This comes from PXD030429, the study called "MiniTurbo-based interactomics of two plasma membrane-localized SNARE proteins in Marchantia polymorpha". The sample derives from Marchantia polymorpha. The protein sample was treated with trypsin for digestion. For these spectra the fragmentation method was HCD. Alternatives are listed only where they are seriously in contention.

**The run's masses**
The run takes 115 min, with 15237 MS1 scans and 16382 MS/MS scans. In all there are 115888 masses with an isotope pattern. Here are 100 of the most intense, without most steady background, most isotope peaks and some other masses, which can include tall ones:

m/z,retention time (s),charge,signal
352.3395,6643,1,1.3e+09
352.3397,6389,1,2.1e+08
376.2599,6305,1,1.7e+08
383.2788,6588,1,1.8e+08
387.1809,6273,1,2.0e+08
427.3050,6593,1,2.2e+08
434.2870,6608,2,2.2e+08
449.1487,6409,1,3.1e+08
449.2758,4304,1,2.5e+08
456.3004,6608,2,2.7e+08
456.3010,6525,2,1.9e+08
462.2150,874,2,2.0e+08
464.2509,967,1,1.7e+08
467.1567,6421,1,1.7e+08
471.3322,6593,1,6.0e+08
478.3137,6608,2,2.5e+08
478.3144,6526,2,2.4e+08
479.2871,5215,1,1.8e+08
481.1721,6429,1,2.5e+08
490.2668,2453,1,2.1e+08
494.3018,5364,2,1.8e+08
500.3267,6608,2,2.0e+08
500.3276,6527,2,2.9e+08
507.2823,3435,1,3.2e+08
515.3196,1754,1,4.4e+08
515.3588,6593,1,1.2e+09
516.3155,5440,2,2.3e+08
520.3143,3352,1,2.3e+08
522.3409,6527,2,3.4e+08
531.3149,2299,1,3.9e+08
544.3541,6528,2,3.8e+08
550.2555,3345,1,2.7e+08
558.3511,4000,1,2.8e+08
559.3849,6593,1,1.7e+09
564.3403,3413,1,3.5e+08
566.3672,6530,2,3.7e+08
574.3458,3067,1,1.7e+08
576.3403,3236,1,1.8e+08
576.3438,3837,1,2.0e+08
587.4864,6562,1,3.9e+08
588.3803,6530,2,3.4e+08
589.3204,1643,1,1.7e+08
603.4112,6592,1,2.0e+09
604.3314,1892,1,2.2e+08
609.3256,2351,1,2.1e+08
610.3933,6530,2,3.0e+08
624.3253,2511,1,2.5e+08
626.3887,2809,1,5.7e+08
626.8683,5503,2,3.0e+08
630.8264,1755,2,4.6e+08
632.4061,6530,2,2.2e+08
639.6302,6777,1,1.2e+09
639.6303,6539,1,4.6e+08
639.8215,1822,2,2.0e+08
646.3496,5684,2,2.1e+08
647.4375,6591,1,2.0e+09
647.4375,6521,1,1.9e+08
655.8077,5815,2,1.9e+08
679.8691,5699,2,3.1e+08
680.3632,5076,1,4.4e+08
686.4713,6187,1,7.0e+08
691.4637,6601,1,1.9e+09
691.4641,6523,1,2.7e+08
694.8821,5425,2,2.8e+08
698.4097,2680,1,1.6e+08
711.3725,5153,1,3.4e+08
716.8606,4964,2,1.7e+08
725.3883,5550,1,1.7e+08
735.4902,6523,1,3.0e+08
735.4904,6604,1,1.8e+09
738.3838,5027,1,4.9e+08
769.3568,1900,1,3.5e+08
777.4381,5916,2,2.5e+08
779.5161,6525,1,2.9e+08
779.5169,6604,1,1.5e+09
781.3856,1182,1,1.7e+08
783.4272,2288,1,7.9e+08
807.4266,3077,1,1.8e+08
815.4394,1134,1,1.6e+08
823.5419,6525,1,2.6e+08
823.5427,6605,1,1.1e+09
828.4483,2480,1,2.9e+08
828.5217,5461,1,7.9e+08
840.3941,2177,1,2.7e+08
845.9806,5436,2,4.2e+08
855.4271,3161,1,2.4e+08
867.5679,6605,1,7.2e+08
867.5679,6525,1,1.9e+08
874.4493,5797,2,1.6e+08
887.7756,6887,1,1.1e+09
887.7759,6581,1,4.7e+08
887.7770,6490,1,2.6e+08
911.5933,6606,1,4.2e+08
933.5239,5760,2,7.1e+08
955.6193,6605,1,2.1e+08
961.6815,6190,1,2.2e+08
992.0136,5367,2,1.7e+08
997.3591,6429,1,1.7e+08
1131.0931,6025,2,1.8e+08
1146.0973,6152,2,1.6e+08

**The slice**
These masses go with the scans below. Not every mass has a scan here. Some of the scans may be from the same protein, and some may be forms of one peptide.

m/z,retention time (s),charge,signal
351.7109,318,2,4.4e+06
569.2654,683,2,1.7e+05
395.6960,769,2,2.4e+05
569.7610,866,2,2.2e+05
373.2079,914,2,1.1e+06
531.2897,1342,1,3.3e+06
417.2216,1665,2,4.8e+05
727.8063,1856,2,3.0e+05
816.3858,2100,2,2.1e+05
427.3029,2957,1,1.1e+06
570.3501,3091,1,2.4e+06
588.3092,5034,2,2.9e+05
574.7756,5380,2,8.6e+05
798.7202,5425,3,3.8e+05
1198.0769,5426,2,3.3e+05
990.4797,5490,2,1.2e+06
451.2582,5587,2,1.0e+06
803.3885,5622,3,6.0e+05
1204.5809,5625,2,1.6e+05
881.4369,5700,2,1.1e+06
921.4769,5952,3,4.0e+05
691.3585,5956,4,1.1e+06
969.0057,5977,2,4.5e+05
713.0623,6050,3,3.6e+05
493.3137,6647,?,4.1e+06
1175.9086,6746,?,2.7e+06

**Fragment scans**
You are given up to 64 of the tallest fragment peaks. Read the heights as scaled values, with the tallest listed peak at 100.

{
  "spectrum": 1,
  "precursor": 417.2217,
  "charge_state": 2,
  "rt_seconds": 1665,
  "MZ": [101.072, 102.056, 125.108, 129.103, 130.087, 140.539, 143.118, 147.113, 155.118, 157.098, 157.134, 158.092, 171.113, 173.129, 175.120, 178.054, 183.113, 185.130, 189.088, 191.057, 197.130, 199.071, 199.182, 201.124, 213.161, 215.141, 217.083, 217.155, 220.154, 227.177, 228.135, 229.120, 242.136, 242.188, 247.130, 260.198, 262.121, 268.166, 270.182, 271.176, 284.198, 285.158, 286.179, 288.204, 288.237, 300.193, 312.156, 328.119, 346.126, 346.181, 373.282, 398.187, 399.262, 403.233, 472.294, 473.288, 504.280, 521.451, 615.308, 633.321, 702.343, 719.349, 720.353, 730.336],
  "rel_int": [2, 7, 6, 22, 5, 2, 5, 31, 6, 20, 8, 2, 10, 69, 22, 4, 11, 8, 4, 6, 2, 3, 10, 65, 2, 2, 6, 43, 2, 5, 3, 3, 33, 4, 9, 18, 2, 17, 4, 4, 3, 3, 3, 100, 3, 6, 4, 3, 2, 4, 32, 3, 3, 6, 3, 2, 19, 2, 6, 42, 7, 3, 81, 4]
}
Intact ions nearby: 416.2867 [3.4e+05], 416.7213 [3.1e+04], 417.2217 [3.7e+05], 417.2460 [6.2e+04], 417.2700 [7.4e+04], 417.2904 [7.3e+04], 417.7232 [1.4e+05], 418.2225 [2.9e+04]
What it could be:
  LSETDIR - probable, 95%
Marked peaks:
- 175.12: y1+
- 288.20: y2+
- 403.23: y3+
- 504.28: y4+
- 633.32: y5+
- 720.35: y6+
- 201.12: b2+
- 158.09: y1-NH3+
- 271.18: y2-NH3+
- 615.31: y5-H2O+
- 702.34: y6-H2O+
- 183.11: b2-H2O+
- 312.16: b3-H2O+
- 173.13: a2+
- 189.09: int. SE-CO
- 199.07: int. SE-H2O
- 217.08: int. SE
- 229.12: int. DI
- 346.13: int. ETD
- 102.06: E immonium

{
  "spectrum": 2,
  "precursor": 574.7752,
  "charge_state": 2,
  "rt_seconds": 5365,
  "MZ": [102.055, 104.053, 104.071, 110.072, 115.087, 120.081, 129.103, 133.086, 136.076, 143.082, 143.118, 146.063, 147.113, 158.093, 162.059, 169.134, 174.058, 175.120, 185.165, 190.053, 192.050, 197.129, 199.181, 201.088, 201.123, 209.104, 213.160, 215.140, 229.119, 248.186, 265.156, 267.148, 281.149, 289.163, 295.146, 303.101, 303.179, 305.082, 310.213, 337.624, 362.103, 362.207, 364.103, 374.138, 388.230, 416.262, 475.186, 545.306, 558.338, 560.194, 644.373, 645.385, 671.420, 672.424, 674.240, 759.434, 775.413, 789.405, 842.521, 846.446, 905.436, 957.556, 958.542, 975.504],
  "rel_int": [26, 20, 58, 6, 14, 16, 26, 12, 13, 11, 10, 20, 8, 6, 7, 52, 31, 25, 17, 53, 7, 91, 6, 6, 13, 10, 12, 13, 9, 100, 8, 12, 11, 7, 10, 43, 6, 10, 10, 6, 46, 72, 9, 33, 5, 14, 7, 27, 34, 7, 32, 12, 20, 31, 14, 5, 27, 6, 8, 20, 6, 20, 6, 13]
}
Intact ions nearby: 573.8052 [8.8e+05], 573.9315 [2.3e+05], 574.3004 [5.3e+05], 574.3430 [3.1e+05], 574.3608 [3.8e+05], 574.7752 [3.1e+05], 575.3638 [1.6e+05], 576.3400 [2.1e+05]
What it could be:
  [Acetyl]-MEAMVELQR - secure, 99%
Marked peaks:
- 175.12: y1+
- 303.18: y2+
- 416.26: y3+
- 545.31: y4+
- 644.37: y5+
- 775.41: y6+
- 846.45: y7+
- 174.06: b1+
- 303.10: b2+
- 374.14: b3+
- 158.09: y1-NH3+
- 146.06: a1+
- 102.06: E immonium
- 104.05: M immonium

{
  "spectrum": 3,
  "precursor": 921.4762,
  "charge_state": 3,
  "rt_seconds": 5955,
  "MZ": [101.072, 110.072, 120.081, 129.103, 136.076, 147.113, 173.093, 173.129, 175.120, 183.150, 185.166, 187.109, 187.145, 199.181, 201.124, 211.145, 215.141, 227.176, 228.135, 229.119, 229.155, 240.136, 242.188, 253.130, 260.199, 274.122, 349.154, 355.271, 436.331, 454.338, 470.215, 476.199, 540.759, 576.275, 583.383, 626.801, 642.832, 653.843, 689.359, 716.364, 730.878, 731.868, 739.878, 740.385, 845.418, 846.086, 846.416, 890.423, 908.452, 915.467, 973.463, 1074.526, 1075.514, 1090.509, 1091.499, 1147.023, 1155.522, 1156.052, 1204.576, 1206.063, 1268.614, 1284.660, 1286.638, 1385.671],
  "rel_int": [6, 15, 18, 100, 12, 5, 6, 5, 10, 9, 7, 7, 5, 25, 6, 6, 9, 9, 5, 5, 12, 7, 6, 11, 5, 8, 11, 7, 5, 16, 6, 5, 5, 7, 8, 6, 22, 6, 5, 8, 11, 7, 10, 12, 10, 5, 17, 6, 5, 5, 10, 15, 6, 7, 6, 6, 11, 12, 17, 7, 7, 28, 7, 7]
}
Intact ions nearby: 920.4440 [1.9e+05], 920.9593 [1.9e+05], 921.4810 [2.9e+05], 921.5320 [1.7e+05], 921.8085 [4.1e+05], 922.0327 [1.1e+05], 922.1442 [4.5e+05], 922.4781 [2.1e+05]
What it could be:
  LLKVEGNSAAHGEATPLTQENNEALR - secure, 99%
Marked peaks:
- 175.12: y1+
- 716.36: y6+
- 845.42: y7+
- 973.46: y8+
- 1074.53: y9+
- 1284.66: y11+
- 642.83: y11++
- 890.42: y16++
- 1090.51: y21++
- 1204.58: y23++
- 1268.61: y24++
- 846.09: y24+++
- 227.18: b2+
- 355.27: b3+
- 454.34: b4+
- 583.38: b5+
- 653.84: b13++
- 689.36: b14++
- 739.88: b15++
- 436.33: b4-H2O+
- 730.88: b15-H2O++
- 199.18: a2+
- 915.47: parent-H2O+++
- 101.07: Q immonium
- 110.07: H immonium
- 740.39: b15++ iso1

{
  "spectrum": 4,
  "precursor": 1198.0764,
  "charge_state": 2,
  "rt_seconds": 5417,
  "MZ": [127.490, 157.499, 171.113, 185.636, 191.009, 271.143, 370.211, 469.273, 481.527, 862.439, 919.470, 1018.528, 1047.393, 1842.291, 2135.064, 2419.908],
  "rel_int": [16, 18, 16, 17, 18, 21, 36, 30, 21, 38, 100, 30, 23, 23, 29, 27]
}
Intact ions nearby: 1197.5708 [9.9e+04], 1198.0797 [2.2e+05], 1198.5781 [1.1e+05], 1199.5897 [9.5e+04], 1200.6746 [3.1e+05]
What it could be:
  VAAQVDDGPC[Carbamidomethyl]VTYVGPGGSGNFVK as its M+1 isotope - probable, 90%
Marked peaks:
- 862.44: y9+
- 919.47: y10+
- 1018.53: y11+
- 171.11: b2+
- 370.21: b4+
- 469.27: b5+

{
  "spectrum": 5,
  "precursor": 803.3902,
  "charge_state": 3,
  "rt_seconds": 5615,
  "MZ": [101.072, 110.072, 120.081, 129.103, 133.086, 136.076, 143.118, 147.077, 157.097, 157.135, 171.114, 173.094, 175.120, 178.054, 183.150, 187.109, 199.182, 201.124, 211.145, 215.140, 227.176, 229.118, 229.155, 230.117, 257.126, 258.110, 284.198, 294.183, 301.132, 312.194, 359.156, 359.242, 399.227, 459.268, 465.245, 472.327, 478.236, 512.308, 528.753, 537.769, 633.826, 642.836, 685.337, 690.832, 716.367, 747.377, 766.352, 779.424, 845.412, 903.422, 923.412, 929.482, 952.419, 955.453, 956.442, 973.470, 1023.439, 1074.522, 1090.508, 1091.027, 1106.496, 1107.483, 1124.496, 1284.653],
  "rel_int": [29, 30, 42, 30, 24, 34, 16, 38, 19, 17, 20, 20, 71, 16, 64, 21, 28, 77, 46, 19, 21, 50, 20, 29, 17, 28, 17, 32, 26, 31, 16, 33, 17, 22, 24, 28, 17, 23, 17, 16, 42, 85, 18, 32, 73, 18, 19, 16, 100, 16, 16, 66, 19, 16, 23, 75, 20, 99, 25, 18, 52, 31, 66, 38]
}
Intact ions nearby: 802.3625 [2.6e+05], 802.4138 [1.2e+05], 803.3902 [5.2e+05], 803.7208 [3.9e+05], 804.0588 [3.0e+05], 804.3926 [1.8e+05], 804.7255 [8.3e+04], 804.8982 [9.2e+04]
Against scan 3, this peptide measures about 354.26 Da lighter. Shared peaks include that scan's y1+, y6+, y7+, y8+, y9+, y11+, y11++ and y21++. Shifted by that mass: that scan's b5+ to 229.12 (b2+ here).
What it could be:
  VEGNSAAHGEATPLTQENNEALR - secure, 99%
Marked peaks:
- 175.12: y1+
- 359.24: y3+
- 716.37: y6+
- 845.41: y7+
- 973.47: y8+
- 1074.52: y9+
- 537.77: y9++
- 1284.65: y11+
- 642.84: y11++
- 1090.51: y21++
- 229.12: b2+
- 766.35: b8+
- 952.42: b10+
- 1023.44: b11+
- 1124.50: b12+
- 955.45: y8-H2O+
- 956.44: y8-NH3+
- 478.24: y8-H2O++
- 528.75: y9-H2O++
- 633.83: y11-H2O++
- 1106.50: b12-H2O+
- 1107.48: b12-NH3+
- 201.12: a2+
- 173.09: int. AT
- 183.15: int. PL-CO
- 211.15: int. PL
- 215.14: int. LT
- 258.11: int. QE
- 294.18: int. TPL-H2O
- 312.19: int. TPL
- 359.16: int. TQE
- 101.07: Q immonium
- 110.07: H immonium

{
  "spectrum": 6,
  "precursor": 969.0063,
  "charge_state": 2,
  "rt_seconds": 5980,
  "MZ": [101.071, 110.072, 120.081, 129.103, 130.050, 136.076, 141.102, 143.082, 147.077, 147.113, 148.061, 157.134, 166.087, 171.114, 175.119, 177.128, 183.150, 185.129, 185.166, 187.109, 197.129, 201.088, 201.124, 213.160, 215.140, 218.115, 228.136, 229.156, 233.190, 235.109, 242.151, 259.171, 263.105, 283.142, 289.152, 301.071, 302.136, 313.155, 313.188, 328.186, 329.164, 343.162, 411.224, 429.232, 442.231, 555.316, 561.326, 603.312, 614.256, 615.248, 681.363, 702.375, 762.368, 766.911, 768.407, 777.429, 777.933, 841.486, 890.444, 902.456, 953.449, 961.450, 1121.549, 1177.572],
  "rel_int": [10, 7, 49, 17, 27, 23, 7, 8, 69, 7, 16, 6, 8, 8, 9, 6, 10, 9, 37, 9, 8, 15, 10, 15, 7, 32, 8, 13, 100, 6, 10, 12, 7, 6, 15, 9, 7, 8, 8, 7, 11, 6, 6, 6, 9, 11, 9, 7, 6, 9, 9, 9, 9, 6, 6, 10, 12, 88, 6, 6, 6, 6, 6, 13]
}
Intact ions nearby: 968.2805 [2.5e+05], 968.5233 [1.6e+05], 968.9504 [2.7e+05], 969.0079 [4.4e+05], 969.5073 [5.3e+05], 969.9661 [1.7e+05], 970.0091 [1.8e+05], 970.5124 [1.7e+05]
What it could be:
  VAAAEIFAQYGLSDVIAAQ - secure, 99%
Marked peaks:
- 147.08: y1+
- 218.12: y2+
- 289.15: y3+
- 171.11: b2+
- 242.15: b3+
- 313.19: b4+
- 442.23: b5+
- 555.32: b6+
- 130.05: y1-NH3+
- 201.09: y2-NH3+
- 302.14: int. SDV
- 328.19: int. DVI
- 343.16: int. AAAE
- 101.07: Q immonium
- 120.08: F immonium
- 136.08: Y immonium

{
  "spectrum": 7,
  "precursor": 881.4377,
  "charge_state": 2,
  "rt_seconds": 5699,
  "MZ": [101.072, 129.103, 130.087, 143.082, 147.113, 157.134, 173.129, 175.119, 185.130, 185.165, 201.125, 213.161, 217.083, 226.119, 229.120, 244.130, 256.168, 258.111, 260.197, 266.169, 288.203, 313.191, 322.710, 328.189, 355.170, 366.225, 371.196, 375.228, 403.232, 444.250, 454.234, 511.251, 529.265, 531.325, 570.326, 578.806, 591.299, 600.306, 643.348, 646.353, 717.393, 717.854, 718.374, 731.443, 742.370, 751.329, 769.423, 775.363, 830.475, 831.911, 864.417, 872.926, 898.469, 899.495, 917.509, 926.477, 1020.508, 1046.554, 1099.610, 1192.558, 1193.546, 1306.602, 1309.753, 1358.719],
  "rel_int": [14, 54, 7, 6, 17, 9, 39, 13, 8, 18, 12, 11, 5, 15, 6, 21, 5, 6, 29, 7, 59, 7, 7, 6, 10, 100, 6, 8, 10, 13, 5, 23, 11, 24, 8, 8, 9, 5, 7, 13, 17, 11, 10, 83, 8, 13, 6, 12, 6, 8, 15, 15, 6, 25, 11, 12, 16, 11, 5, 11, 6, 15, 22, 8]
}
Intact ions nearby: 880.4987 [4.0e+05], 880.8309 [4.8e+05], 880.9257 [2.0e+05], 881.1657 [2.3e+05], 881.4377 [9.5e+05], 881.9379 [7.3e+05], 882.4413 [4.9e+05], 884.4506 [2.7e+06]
What it could be:
  VLDKNGDGVIC[Carbamidomethyl]SEDLK - secure, 99%
Marked peaks:
- 147.11: y1+
- 260.20: y2+
- 375.23: y3+
- 591.30: y5+
- 751.33: y6+
- 864.42: y7+
- 1020.51: y9+
- 1192.56: y11+
- 1306.60: y12+
- 717.85: y13++
- 775.36: y14++
- 831.91: y15++
- 213.16: b2+
- 328.19: b3+
- 570.33: b5+
- 742.37: b7+
- 898.47: b9+
- 129.10: y1-H2O+
- 130.09: y1-NH3+
- 185.17: a2+
- 872.93: parent-NH3++

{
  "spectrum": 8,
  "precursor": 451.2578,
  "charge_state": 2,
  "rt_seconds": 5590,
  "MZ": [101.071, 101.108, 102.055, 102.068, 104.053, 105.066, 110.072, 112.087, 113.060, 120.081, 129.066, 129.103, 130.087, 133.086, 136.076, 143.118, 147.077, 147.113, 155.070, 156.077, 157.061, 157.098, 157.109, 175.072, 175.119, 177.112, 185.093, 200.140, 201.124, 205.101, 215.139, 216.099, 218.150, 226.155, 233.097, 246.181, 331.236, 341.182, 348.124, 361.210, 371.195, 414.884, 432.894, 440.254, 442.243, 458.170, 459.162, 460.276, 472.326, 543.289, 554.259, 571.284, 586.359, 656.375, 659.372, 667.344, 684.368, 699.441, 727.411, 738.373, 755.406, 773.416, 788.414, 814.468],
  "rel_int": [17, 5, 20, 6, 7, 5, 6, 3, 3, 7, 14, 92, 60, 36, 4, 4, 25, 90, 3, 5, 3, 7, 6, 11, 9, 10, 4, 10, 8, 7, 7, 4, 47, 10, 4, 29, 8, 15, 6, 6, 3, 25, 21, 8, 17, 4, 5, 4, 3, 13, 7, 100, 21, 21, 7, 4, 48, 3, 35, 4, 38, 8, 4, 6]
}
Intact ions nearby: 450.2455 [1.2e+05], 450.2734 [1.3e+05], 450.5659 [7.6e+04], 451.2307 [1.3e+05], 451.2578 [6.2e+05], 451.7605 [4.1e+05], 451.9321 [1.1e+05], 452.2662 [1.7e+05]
What it could be:
  RVGEEIAK - favoured, 80%
Marked peaks:
- 147.11: y1+
- 218.15: y2+
- 331.24: y3+
- 460.28: y4+
- 442.24: b4+
- 571.28: b5+
- 684.37: b6+
- 755.41: b7+
- 129.10: y1-H2O+
- 130.09: y1-NH3+
- 200.14: y2-H2O+
- 201.12: y2-NH3+
- 554.26: b5-NH3+
- 667.34: b6-NH3+
- 738.37: b7-NH3+
- 543.29: a5+
- 656.38: a6+
- 727.41: a7+
- 157.10: int. VG
- 101.11: K immonium
- 102.06: E immonium
- 112.09: R-NH3 immonium

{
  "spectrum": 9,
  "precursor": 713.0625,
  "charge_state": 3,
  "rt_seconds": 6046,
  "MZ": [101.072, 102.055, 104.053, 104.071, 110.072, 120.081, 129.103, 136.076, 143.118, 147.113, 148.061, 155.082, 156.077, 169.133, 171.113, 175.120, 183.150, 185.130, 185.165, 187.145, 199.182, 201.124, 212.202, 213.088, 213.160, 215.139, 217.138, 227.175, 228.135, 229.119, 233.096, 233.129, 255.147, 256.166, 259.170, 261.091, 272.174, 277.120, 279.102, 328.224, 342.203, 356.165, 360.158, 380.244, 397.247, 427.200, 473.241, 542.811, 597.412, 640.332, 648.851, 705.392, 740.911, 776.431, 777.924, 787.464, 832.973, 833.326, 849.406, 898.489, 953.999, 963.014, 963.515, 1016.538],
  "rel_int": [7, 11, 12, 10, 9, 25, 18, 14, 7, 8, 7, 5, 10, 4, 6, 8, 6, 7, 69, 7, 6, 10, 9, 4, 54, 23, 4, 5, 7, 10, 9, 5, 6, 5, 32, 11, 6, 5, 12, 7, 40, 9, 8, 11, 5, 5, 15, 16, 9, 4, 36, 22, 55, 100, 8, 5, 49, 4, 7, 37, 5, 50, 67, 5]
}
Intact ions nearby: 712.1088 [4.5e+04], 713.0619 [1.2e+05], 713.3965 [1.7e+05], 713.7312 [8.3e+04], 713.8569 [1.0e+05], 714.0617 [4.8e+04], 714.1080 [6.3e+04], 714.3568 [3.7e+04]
What it could be:
  LVEMIAALPDSERDLVLPR - secure, 99%
Marked peaks:
- 175.12: y1+
- 272.17: y2+
- 597.41: y5+
- 542.81: y9++
- 648.85: y11++
- 705.39: y12++
- 740.91: y13++
- 776.43: y14++
- 832.97: y15++
- 898.49: y16++
- 963.01: y17++
- 213.16: b2+
- 342.20: b3+
- 473.24: b4+
- 255.15: y2-NH3+
- 640.33: y11-NH3++
- 185.17: a2+
- 185.13: int. IA
- 201.12: int. VE-CO
- 213.09: int. PD
- 229.12: int. VE
- 233.10: int. EM-CO
- 256.17: int. IAA
- 261.09: int. EM
- 360.16: int. VEM
- 102.06: E immonium
- 104.05: M immonium
- 963.52: y17++ iso1

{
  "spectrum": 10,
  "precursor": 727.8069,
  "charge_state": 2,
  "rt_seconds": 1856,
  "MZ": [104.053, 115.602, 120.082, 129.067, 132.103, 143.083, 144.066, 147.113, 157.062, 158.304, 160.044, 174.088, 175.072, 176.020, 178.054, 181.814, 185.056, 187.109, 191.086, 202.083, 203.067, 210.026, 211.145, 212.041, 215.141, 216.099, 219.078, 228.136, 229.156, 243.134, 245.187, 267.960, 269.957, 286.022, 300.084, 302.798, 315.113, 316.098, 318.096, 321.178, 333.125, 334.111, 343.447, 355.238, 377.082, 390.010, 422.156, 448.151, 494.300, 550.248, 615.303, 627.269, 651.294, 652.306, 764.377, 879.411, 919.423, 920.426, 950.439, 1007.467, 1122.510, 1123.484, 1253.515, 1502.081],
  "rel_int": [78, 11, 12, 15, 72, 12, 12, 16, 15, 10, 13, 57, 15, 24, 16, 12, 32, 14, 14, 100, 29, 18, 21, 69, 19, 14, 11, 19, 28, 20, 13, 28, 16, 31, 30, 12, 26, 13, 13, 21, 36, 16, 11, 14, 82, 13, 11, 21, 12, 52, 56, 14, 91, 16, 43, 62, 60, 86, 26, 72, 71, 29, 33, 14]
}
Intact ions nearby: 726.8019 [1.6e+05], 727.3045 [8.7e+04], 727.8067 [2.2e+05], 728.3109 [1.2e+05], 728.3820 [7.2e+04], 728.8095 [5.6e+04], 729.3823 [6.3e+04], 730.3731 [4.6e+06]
What it could be:
  NSMDGADITGGDSSK - secure, 99%
Marked peaks:
- 147.11: y1+
- 321.18: y3+
- 550.25: y6+
- 651.29: y7+
- 764.38: y8+
- 879.41: y9+
- 950.44: y10+
- 1007.47: y11+
- 1122.51: y12+
- 627.27: y13++
- 202.08: b2+
- 333.13: b3+
- 448.15: b4+
- 185.06: b2-NH3+
- 315.11: b3-H2O+
- 316.10: b3-NH3+
- 174.09: a2+
- 129.07: int. GA
- 157.06: int. SS-H2O
- 175.07: int. SS
- 191.09: int. SM-CO
- 203.07: int. DS
- 215.14: int. IT
- 216.10: int. TGG
- 219.08: int. SM
- 104.05: M immonium

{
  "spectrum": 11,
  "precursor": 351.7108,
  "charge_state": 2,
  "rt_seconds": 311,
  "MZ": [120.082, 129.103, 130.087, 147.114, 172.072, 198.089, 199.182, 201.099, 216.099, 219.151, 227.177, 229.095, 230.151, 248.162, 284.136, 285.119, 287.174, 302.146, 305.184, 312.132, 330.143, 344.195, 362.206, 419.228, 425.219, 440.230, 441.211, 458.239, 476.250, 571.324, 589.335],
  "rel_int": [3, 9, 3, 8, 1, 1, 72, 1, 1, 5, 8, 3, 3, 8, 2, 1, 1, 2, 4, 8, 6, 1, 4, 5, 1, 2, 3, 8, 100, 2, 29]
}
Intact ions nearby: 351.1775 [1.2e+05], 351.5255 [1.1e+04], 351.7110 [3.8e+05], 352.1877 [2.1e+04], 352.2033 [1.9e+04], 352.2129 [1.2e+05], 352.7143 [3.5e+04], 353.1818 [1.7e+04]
What it could be:
  LIGANSK - probable, 95%
Marked peaks:
- 147.11: y1+
- 419.23: y4+
- 476.25: y5+
- 589.34: y6+
- 227.18: b2+
- 129.10: y1-H2O+
- 130.09: y1-NH3+
- 458.24: y5-H2O+
- 571.32: y6-H2O+
- 199.18: a2+
- 330.14: int. GANS

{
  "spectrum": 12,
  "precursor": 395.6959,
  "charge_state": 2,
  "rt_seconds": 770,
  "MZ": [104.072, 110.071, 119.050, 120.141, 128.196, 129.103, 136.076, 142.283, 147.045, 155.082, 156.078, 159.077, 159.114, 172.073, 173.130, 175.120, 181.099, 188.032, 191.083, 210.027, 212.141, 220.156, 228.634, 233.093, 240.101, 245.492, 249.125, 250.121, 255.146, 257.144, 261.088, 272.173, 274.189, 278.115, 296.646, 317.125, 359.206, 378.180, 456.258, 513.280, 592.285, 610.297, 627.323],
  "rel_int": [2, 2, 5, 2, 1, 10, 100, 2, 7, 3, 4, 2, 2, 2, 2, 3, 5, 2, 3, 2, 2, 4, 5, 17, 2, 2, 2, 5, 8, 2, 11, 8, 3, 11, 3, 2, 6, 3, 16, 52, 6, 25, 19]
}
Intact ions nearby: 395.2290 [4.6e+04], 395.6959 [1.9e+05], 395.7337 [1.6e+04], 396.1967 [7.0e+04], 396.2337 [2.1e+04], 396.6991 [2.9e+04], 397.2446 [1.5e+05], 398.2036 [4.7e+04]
What it could be:
  YNGPSPR - secure, 99%
Marked peaks:
- 175.12: y1+
- 272.17: y2+
- 359.21: y3+
- 456.26: y4+
- 228.63: y4++
- 513.28: y5+
- 257.14: y5++
- 627.32: y6+
- 278.12: b2+
- 255.15: y2-NH3+
- 610.30: y6-NH3+
- 261.09: b2-NH3+
- 317.13: b3-H2O+
- 250.12: a2+
- 155.08: int. GP
- 172.07: int. NG
- 136.08: Y immonium

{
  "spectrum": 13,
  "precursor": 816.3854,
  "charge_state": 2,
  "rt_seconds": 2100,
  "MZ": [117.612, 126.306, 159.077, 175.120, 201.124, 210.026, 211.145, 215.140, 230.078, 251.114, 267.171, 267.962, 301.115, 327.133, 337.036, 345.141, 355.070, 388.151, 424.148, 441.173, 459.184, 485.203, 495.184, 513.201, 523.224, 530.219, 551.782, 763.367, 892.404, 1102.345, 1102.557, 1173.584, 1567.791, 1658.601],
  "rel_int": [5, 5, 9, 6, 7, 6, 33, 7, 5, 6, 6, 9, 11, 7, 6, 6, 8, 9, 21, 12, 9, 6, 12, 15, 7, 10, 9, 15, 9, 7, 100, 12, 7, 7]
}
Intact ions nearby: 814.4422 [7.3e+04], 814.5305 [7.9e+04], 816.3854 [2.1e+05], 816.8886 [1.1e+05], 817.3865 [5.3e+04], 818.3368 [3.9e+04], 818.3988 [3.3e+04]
What it could be:
  SANDAAPLESNGGVSSR - probable, 90%
Marked peaks:
- 175.12: y1+
- 763.37: y8+
- 892.40: y9+
- 1102.56: y11+
- 551.78: y11++
- 1173.58: y12+
- 159.08: b2+
- 388.15: b4+
- 459.18: b5+
- 530.22: b6+
- 441.17: b5-H2O+
- 513.20: b6-NH3+
- 211.15: int. PL
- 230.08: int. ND
- 301.12: int. AND

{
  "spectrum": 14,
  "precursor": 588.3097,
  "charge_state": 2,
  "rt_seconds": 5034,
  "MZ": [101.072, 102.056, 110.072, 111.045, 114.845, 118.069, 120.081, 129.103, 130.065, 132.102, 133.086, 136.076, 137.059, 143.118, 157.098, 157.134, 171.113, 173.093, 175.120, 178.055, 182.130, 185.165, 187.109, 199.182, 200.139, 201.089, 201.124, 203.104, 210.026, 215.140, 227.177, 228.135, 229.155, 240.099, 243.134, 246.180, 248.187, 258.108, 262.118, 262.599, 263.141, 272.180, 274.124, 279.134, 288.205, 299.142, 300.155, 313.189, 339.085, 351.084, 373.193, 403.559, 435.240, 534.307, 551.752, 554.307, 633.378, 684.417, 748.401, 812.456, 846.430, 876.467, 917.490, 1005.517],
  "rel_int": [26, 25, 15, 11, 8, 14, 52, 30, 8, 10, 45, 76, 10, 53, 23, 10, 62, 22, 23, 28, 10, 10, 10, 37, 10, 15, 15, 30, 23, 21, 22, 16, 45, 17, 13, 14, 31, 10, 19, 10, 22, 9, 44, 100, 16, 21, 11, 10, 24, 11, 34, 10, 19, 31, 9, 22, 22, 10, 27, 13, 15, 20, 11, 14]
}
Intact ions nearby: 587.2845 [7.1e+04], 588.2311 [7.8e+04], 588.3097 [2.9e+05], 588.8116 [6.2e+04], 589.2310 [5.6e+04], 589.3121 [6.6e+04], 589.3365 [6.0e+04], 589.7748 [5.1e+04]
What it could be:
  VAEQDVVM[Oxidation]LR - secure, 99%
Marked peaks:
- 175.12: y1+
- 288.21: y2+
- 435.24: y3+
- 534.31: y4+
- 633.38: y5+
- 748.40: y6+
- 876.47: y7+
- 1005.52: y8+
- 171.11: b2+
- 300.16: b3+
- 143.12: a2+
- 101.07: Q immonium
- 102.06: E immonium

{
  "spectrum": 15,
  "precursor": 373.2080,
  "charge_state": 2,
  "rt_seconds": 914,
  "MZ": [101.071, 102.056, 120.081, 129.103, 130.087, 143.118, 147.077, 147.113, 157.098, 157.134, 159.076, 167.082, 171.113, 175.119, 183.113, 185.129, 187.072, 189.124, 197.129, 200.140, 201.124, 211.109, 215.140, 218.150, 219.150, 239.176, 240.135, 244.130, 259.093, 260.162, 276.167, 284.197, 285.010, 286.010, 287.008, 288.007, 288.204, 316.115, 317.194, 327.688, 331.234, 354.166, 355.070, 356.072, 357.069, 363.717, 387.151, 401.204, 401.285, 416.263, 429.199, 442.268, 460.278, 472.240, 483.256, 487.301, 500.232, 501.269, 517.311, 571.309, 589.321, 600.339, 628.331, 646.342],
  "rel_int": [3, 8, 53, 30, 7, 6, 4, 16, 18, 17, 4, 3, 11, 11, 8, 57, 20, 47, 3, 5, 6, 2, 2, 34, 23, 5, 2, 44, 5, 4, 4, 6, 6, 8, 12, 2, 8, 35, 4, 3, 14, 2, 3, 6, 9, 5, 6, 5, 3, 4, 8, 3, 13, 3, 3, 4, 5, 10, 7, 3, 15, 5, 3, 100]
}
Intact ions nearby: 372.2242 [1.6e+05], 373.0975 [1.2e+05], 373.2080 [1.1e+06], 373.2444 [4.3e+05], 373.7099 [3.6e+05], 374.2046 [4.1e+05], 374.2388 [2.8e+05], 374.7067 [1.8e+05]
What it could be:
  VGEEIAK - secure, 99%
Marked peaks:
- 147.11: y1+
- 218.15: y2+
- 331.23: y3+
- 460.28: y4+
- 589.32: y5+
- 646.34: y6+
- 157.10: b2+
- 130.09: y1-NH3+
- 200.14: y2-H2O+
- 201.12: y2-NH3+
- 442.27: y4-H2O+
- 571.31: y5-H2O+
- 628.33: y6-H2O+
- 129.10: a2+
- 316.12: int. GEE
- 429.20: int. GEEI
- 102.06: E immonium

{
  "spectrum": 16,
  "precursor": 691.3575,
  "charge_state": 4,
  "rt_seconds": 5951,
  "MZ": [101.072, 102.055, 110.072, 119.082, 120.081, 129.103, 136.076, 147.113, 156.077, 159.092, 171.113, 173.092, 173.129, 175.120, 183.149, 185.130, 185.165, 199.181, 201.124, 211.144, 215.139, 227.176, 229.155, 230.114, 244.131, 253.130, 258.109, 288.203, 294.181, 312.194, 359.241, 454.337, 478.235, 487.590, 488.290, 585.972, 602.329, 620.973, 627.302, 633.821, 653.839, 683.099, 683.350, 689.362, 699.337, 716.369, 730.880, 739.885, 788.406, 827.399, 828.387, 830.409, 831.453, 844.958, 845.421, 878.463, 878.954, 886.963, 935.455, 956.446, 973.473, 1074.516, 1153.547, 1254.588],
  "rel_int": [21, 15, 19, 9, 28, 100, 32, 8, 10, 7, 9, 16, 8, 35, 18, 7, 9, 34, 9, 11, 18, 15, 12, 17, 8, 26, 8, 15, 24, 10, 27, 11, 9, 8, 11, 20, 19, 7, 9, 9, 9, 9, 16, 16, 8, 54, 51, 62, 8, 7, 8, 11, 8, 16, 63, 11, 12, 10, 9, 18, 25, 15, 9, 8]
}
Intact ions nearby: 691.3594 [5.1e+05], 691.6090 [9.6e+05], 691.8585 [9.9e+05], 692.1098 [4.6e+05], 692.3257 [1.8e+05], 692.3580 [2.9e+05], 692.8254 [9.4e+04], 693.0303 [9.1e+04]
Same neutral mass as scan 3, in a different charge state and at about the same time. The peaks in common include scan 3's b13++, b14++, b15++, y1+, y6+, y7+, y8+ and y9+.
What it could be:
  LLKVEGNSAAHGEATPLTQENNEALR - secure, 99%
Marked peaks:
- 175.12: y1+
- 288.20: y2+
- 359.24: y3+
- 488.29: y4+
- 602.33: y5+
- 716.37: y6+
- 845.42: y7+
- 973.47: y8+
- 1074.52: y9+
- 227.18: b2+
- 454.34: b4+
- 653.84: b13++
- 689.36: b14++
- 739.89: b15++
- 788.41: b16++
- 844.96: b17++
- 699.34: y6-NH3+
- 827.40: y7-H2O+
- 828.39: y7-NH3+
- 956.45: y8-NH3+
- 478.24: y8-H2O++
- 633.82: y11-H2O++
- 312.19: b6-NH3++
- 730.88: b15-H2O++
- 886.96: b18-NH3++
- 199.18: a2+
- 173.09: int. AT
- 183.15: int. PL-CO
- 185.13: int. AL
- 211.14: int. PL
- 215.14: int. LT
- 230.11: int. TQ
- 258.11: int. QE
- 101.07: Q immonium
- 102.06: E immonium
- 110.07: H immonium

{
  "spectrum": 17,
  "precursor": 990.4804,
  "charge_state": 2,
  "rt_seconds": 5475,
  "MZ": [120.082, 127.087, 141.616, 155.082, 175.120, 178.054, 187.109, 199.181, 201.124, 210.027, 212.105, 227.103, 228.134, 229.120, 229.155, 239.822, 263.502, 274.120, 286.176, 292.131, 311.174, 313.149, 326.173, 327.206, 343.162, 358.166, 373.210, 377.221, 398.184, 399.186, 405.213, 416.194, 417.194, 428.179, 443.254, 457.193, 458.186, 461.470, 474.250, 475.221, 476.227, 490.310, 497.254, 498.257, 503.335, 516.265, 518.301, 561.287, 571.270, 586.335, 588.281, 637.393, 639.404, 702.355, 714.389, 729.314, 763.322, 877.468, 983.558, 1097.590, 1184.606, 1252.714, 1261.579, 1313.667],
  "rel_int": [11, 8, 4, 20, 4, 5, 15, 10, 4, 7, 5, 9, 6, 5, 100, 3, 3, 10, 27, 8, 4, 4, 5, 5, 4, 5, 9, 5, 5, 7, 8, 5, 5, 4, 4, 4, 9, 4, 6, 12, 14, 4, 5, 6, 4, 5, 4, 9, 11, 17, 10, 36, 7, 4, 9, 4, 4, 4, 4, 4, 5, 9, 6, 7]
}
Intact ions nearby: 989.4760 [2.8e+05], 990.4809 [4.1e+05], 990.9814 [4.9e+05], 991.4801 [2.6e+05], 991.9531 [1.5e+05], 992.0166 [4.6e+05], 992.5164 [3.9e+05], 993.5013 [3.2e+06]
What it could be:
  GSFLLSNPNTDSSVSTSGPL - probable, 90%
Marked peaks:
- 229.16: y2+
- 286.18: y3+
- 373.21: y4+
- 474.25: y5+
- 561.29: y6+
- 1261.58: y13+
- 292.13: b3+
- 405.21: b4+
- 518.30: b5+
- 274.12: b3-H2O+
- 702.36: b7-NH3+
- 377.22: a4+
- 313.15: int. PNT
- 343.16: int. TSGP
- 428.18: int. PNTD
- 120.08: F immonium

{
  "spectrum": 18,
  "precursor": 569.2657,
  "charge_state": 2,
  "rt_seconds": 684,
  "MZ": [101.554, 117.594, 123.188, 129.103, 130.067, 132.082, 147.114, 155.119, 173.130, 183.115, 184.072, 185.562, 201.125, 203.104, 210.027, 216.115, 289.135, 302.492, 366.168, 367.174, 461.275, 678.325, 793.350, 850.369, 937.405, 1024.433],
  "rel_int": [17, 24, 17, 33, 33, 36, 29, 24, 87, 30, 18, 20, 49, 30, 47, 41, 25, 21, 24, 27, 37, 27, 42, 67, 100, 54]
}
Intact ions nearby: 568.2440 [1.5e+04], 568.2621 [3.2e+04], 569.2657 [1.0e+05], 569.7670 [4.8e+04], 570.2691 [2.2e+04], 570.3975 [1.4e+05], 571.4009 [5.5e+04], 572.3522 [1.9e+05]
What it could be:
  LSSGGC[Carbamidomethyl]DNTVK - secure, 99%
Marked peaks:
- 147.11: y1+
- 461.28: y4+
- 793.35: y7+
- 850.37: y8+
- 937.41: y9+
- 1024.43: y10+
- 201.13: b2+
- 129.10: y1-H2O+
- 183.12: b2-H2O+
- 173.13: a2+

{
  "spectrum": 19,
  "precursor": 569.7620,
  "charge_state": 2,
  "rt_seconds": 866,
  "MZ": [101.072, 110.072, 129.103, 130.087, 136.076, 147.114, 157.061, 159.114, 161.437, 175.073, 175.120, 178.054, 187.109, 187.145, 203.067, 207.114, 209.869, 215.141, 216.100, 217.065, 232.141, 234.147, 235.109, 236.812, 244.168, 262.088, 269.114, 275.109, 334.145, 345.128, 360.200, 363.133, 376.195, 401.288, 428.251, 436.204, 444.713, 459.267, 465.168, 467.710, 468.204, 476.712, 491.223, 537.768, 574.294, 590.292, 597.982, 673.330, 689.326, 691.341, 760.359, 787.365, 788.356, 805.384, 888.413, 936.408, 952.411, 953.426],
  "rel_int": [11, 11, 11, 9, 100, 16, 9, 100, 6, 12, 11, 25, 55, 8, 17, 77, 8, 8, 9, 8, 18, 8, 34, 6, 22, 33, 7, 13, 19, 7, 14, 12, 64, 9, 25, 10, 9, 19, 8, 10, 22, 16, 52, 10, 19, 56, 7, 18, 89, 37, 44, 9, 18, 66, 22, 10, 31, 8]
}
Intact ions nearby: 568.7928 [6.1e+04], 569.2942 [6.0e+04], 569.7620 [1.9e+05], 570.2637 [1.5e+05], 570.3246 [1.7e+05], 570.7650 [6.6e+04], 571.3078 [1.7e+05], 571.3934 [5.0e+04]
What it could be:
  SVM[Oxidation]NTVDGSGR - secure, 99%
Marked peaks:
- 175.12: y1+
- 232.14: y2+
- 376.20: y4+
- 491.22: y5+
- 590.29: y6+
- 691.34: y7+
- 805.38: y8+
- 952.41: y9+
- 476.71: y9++
- 187.11: b2+
- 334.15: b3+
- 673.33: y7-H2O+
- 787.37: y8-H2O+
- 788.36: y8-NH3+
- 444.71: y9-CH4SO++
- 467.71: y9-H2O++
- 468.20: y9-NH3++
- 159.11: a2+
- 537.77: parent-CH4SO++
- 216.10: int. NT
- 262.09: int. M[Oxidation]N
- 363.13: int. M[Oxidation]NT

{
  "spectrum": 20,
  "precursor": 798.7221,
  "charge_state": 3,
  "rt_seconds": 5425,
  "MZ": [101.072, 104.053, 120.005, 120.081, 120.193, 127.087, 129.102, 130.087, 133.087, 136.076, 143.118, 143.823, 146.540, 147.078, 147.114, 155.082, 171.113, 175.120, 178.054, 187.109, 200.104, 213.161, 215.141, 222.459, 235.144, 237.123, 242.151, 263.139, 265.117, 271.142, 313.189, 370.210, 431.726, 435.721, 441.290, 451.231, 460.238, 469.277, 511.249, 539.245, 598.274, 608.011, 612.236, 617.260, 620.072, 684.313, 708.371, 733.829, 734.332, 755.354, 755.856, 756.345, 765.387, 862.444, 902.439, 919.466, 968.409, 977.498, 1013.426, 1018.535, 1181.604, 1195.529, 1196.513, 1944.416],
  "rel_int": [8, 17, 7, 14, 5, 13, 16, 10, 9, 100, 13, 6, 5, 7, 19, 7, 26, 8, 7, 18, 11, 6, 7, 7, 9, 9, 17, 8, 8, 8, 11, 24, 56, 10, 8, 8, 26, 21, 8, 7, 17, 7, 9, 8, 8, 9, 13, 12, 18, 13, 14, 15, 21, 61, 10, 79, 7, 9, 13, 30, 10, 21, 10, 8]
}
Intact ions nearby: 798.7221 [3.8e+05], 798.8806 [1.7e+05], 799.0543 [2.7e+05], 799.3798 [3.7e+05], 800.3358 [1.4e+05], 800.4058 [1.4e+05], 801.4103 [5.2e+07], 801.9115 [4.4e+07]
What it could be:
  VAAQVDDGPC[Carbamidomethyl]VTYVGPGGSGNFVK - secure, 99%
Marked peaks:
- 147.11: y1+
- 708.37: y7+
- 765.39: y8+
- 862.44: y9+
- 431.73: y9++
- 919.47: y10+
- 460.24: y10++
- 1018.54: y11+
- 1181.60: y12+
- 171.11: b2+
- 242.15: b3+
- 370.21: b4+
- 469.28: b5+
- 129.10: y1-H2O+
- 130.09: y1-NH3+
- 902.44: y10-NH3+
- 451.23: y10-H2O++
- 143.12: a2+
- 127.09: int. GP-CO
- 155.08: int. GP
- 200.10: int. AQ
- 235.14: int. YV-CO
- 237.12: int. TY-CO
- 263.14: int. YV
- 265.12: int. TY
- 271.14: int. AAQ
- 101.07: Q immonium
- 120.08: F immonium
- 136.08: Y immonium

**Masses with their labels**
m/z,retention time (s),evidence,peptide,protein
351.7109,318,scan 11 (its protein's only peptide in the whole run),LIGANSK,cysteine desulfurase (A0A176WJF5) (rests on one peptide)
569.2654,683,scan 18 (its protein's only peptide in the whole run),LSSGGC[Carbamidomethyl]DNTVK,Uncharacterized protein (A0A176VGI3) (rests on one peptide)
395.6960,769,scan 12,YNGPSPR,EF-hand domain-containing protein (A0A176VXV0)
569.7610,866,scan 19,SVM[Oxidation]NTVDGSGR,EF-hand domain-containing protein (A0A176VXV0)
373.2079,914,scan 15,VGEEIAK,Large ribosomal subunit protein uL18c (A0AAF6BPX2)
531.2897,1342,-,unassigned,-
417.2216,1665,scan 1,LSETDIR,EF-hand domain-containing protein (A0A176VXV0)
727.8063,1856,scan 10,NSMDGADITGGDSSK,COP1-interacting protein 7 (A0A176VPS5)
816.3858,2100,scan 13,SANDAAPLESNGGVSSR,COP1-interacting protein 7 (A0A176VPS5)
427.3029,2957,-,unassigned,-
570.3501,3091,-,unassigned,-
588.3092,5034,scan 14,VAEQDVVM[Oxidation]LR,Uncharacterized protein (A0A176VLT6)
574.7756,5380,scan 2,[Acetyl]-MEAMVELQR,Elongator complex protein 3 (A0A176W4J5)
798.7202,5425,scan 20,VAAQVDDGPC[Carbamidomethyl]VTYVGPGGSGNFVK,"6-phosphogluconate dehydrogenase, decarboxylating (A0AAF6BSN3)"
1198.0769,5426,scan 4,VAAQVDDGPC[Carbamidomethyl]VTYVGPGGSGNFVK as its M+1 isotope,"6-phosphogluconate dehydrogenase, decarboxylating (A0AAF6BSN3)"
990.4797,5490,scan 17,GSFLLSNPNTDSSVSTSGPL,Uncharacterized protein (A0A176VLT6)
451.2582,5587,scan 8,RVGEEIAK (uncertain),"Large ribosomal subunit protein uL18c (A0AAF6BPX2), if the peptide is right"
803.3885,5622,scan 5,VEGNSAAHGEATPLTQENNEALR,EF-hand domain-containing protein (A0A176VXV0)
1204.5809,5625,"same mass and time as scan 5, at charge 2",VEGNSAAHGEATPLTQENNEALR,EF-hand domain-containing protein (A0A176VXV0)
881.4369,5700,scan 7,VLDKNGDGVIC[Carbamidomethyl]SEDLK,EF-hand domain-containing protein (A0A176VXV0)
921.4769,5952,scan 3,LLKVEGNSAAHGEATPLTQENNEALR,EF-hand domain-containing protein (A0A176VXV0)
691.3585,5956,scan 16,LLKVEGNSAAHGEATPLTQENNEALR,EF-hand domain-containing protein (A0A176VXV0)
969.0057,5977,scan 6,VAAAEIFAQYGLSDVIAAQ,"6-phosphogluconate dehydrogenase, decarboxylating (A0AAF6BSN3)"
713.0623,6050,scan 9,LVEMIAALPDSERDLVLPR,Elongator complex protein 3 (A0A176W4J5)
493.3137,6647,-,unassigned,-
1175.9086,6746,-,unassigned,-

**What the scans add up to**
- Scans 1, 3, 5, 7, 12, 16 and 19: 6 peptides of EF-hand domain-containing protein (AXG93_4368s1030, A0A176VXV0). These scans cover residues 239-264, 269-295, 297-303 and 335-341 of its 346 residues.
- Scans 2 and 9: 2 peptides of Elongator complex protein 3 (AXG93_3309s1260, A0A176W4J5). These scans cover residues 1-9 and 84-102 of its 575 residues.
- Scans 4, 6 and 20: 2 peptides of 6-phosphogluconate dehydrogenase, decarboxylating (Mp_6g16320, A0AAF6BSN3). These scans cover residues 165-188 and 303-321 of its 492 residues.
- Scans 10 and 13: 2 peptides of COP1-interacting protein 7 (AXG93_3544s1010, A0A176VPS5). These scans cover residues 207-221 and 1395-1411 of its 1965 residues.
- Scans 14 and 17: 2 peptides of Uncharacterized protein (AXG93_868s1300, A0A176VLT6). These scans cover residues 160-169 and 238-257 of its 477 residues.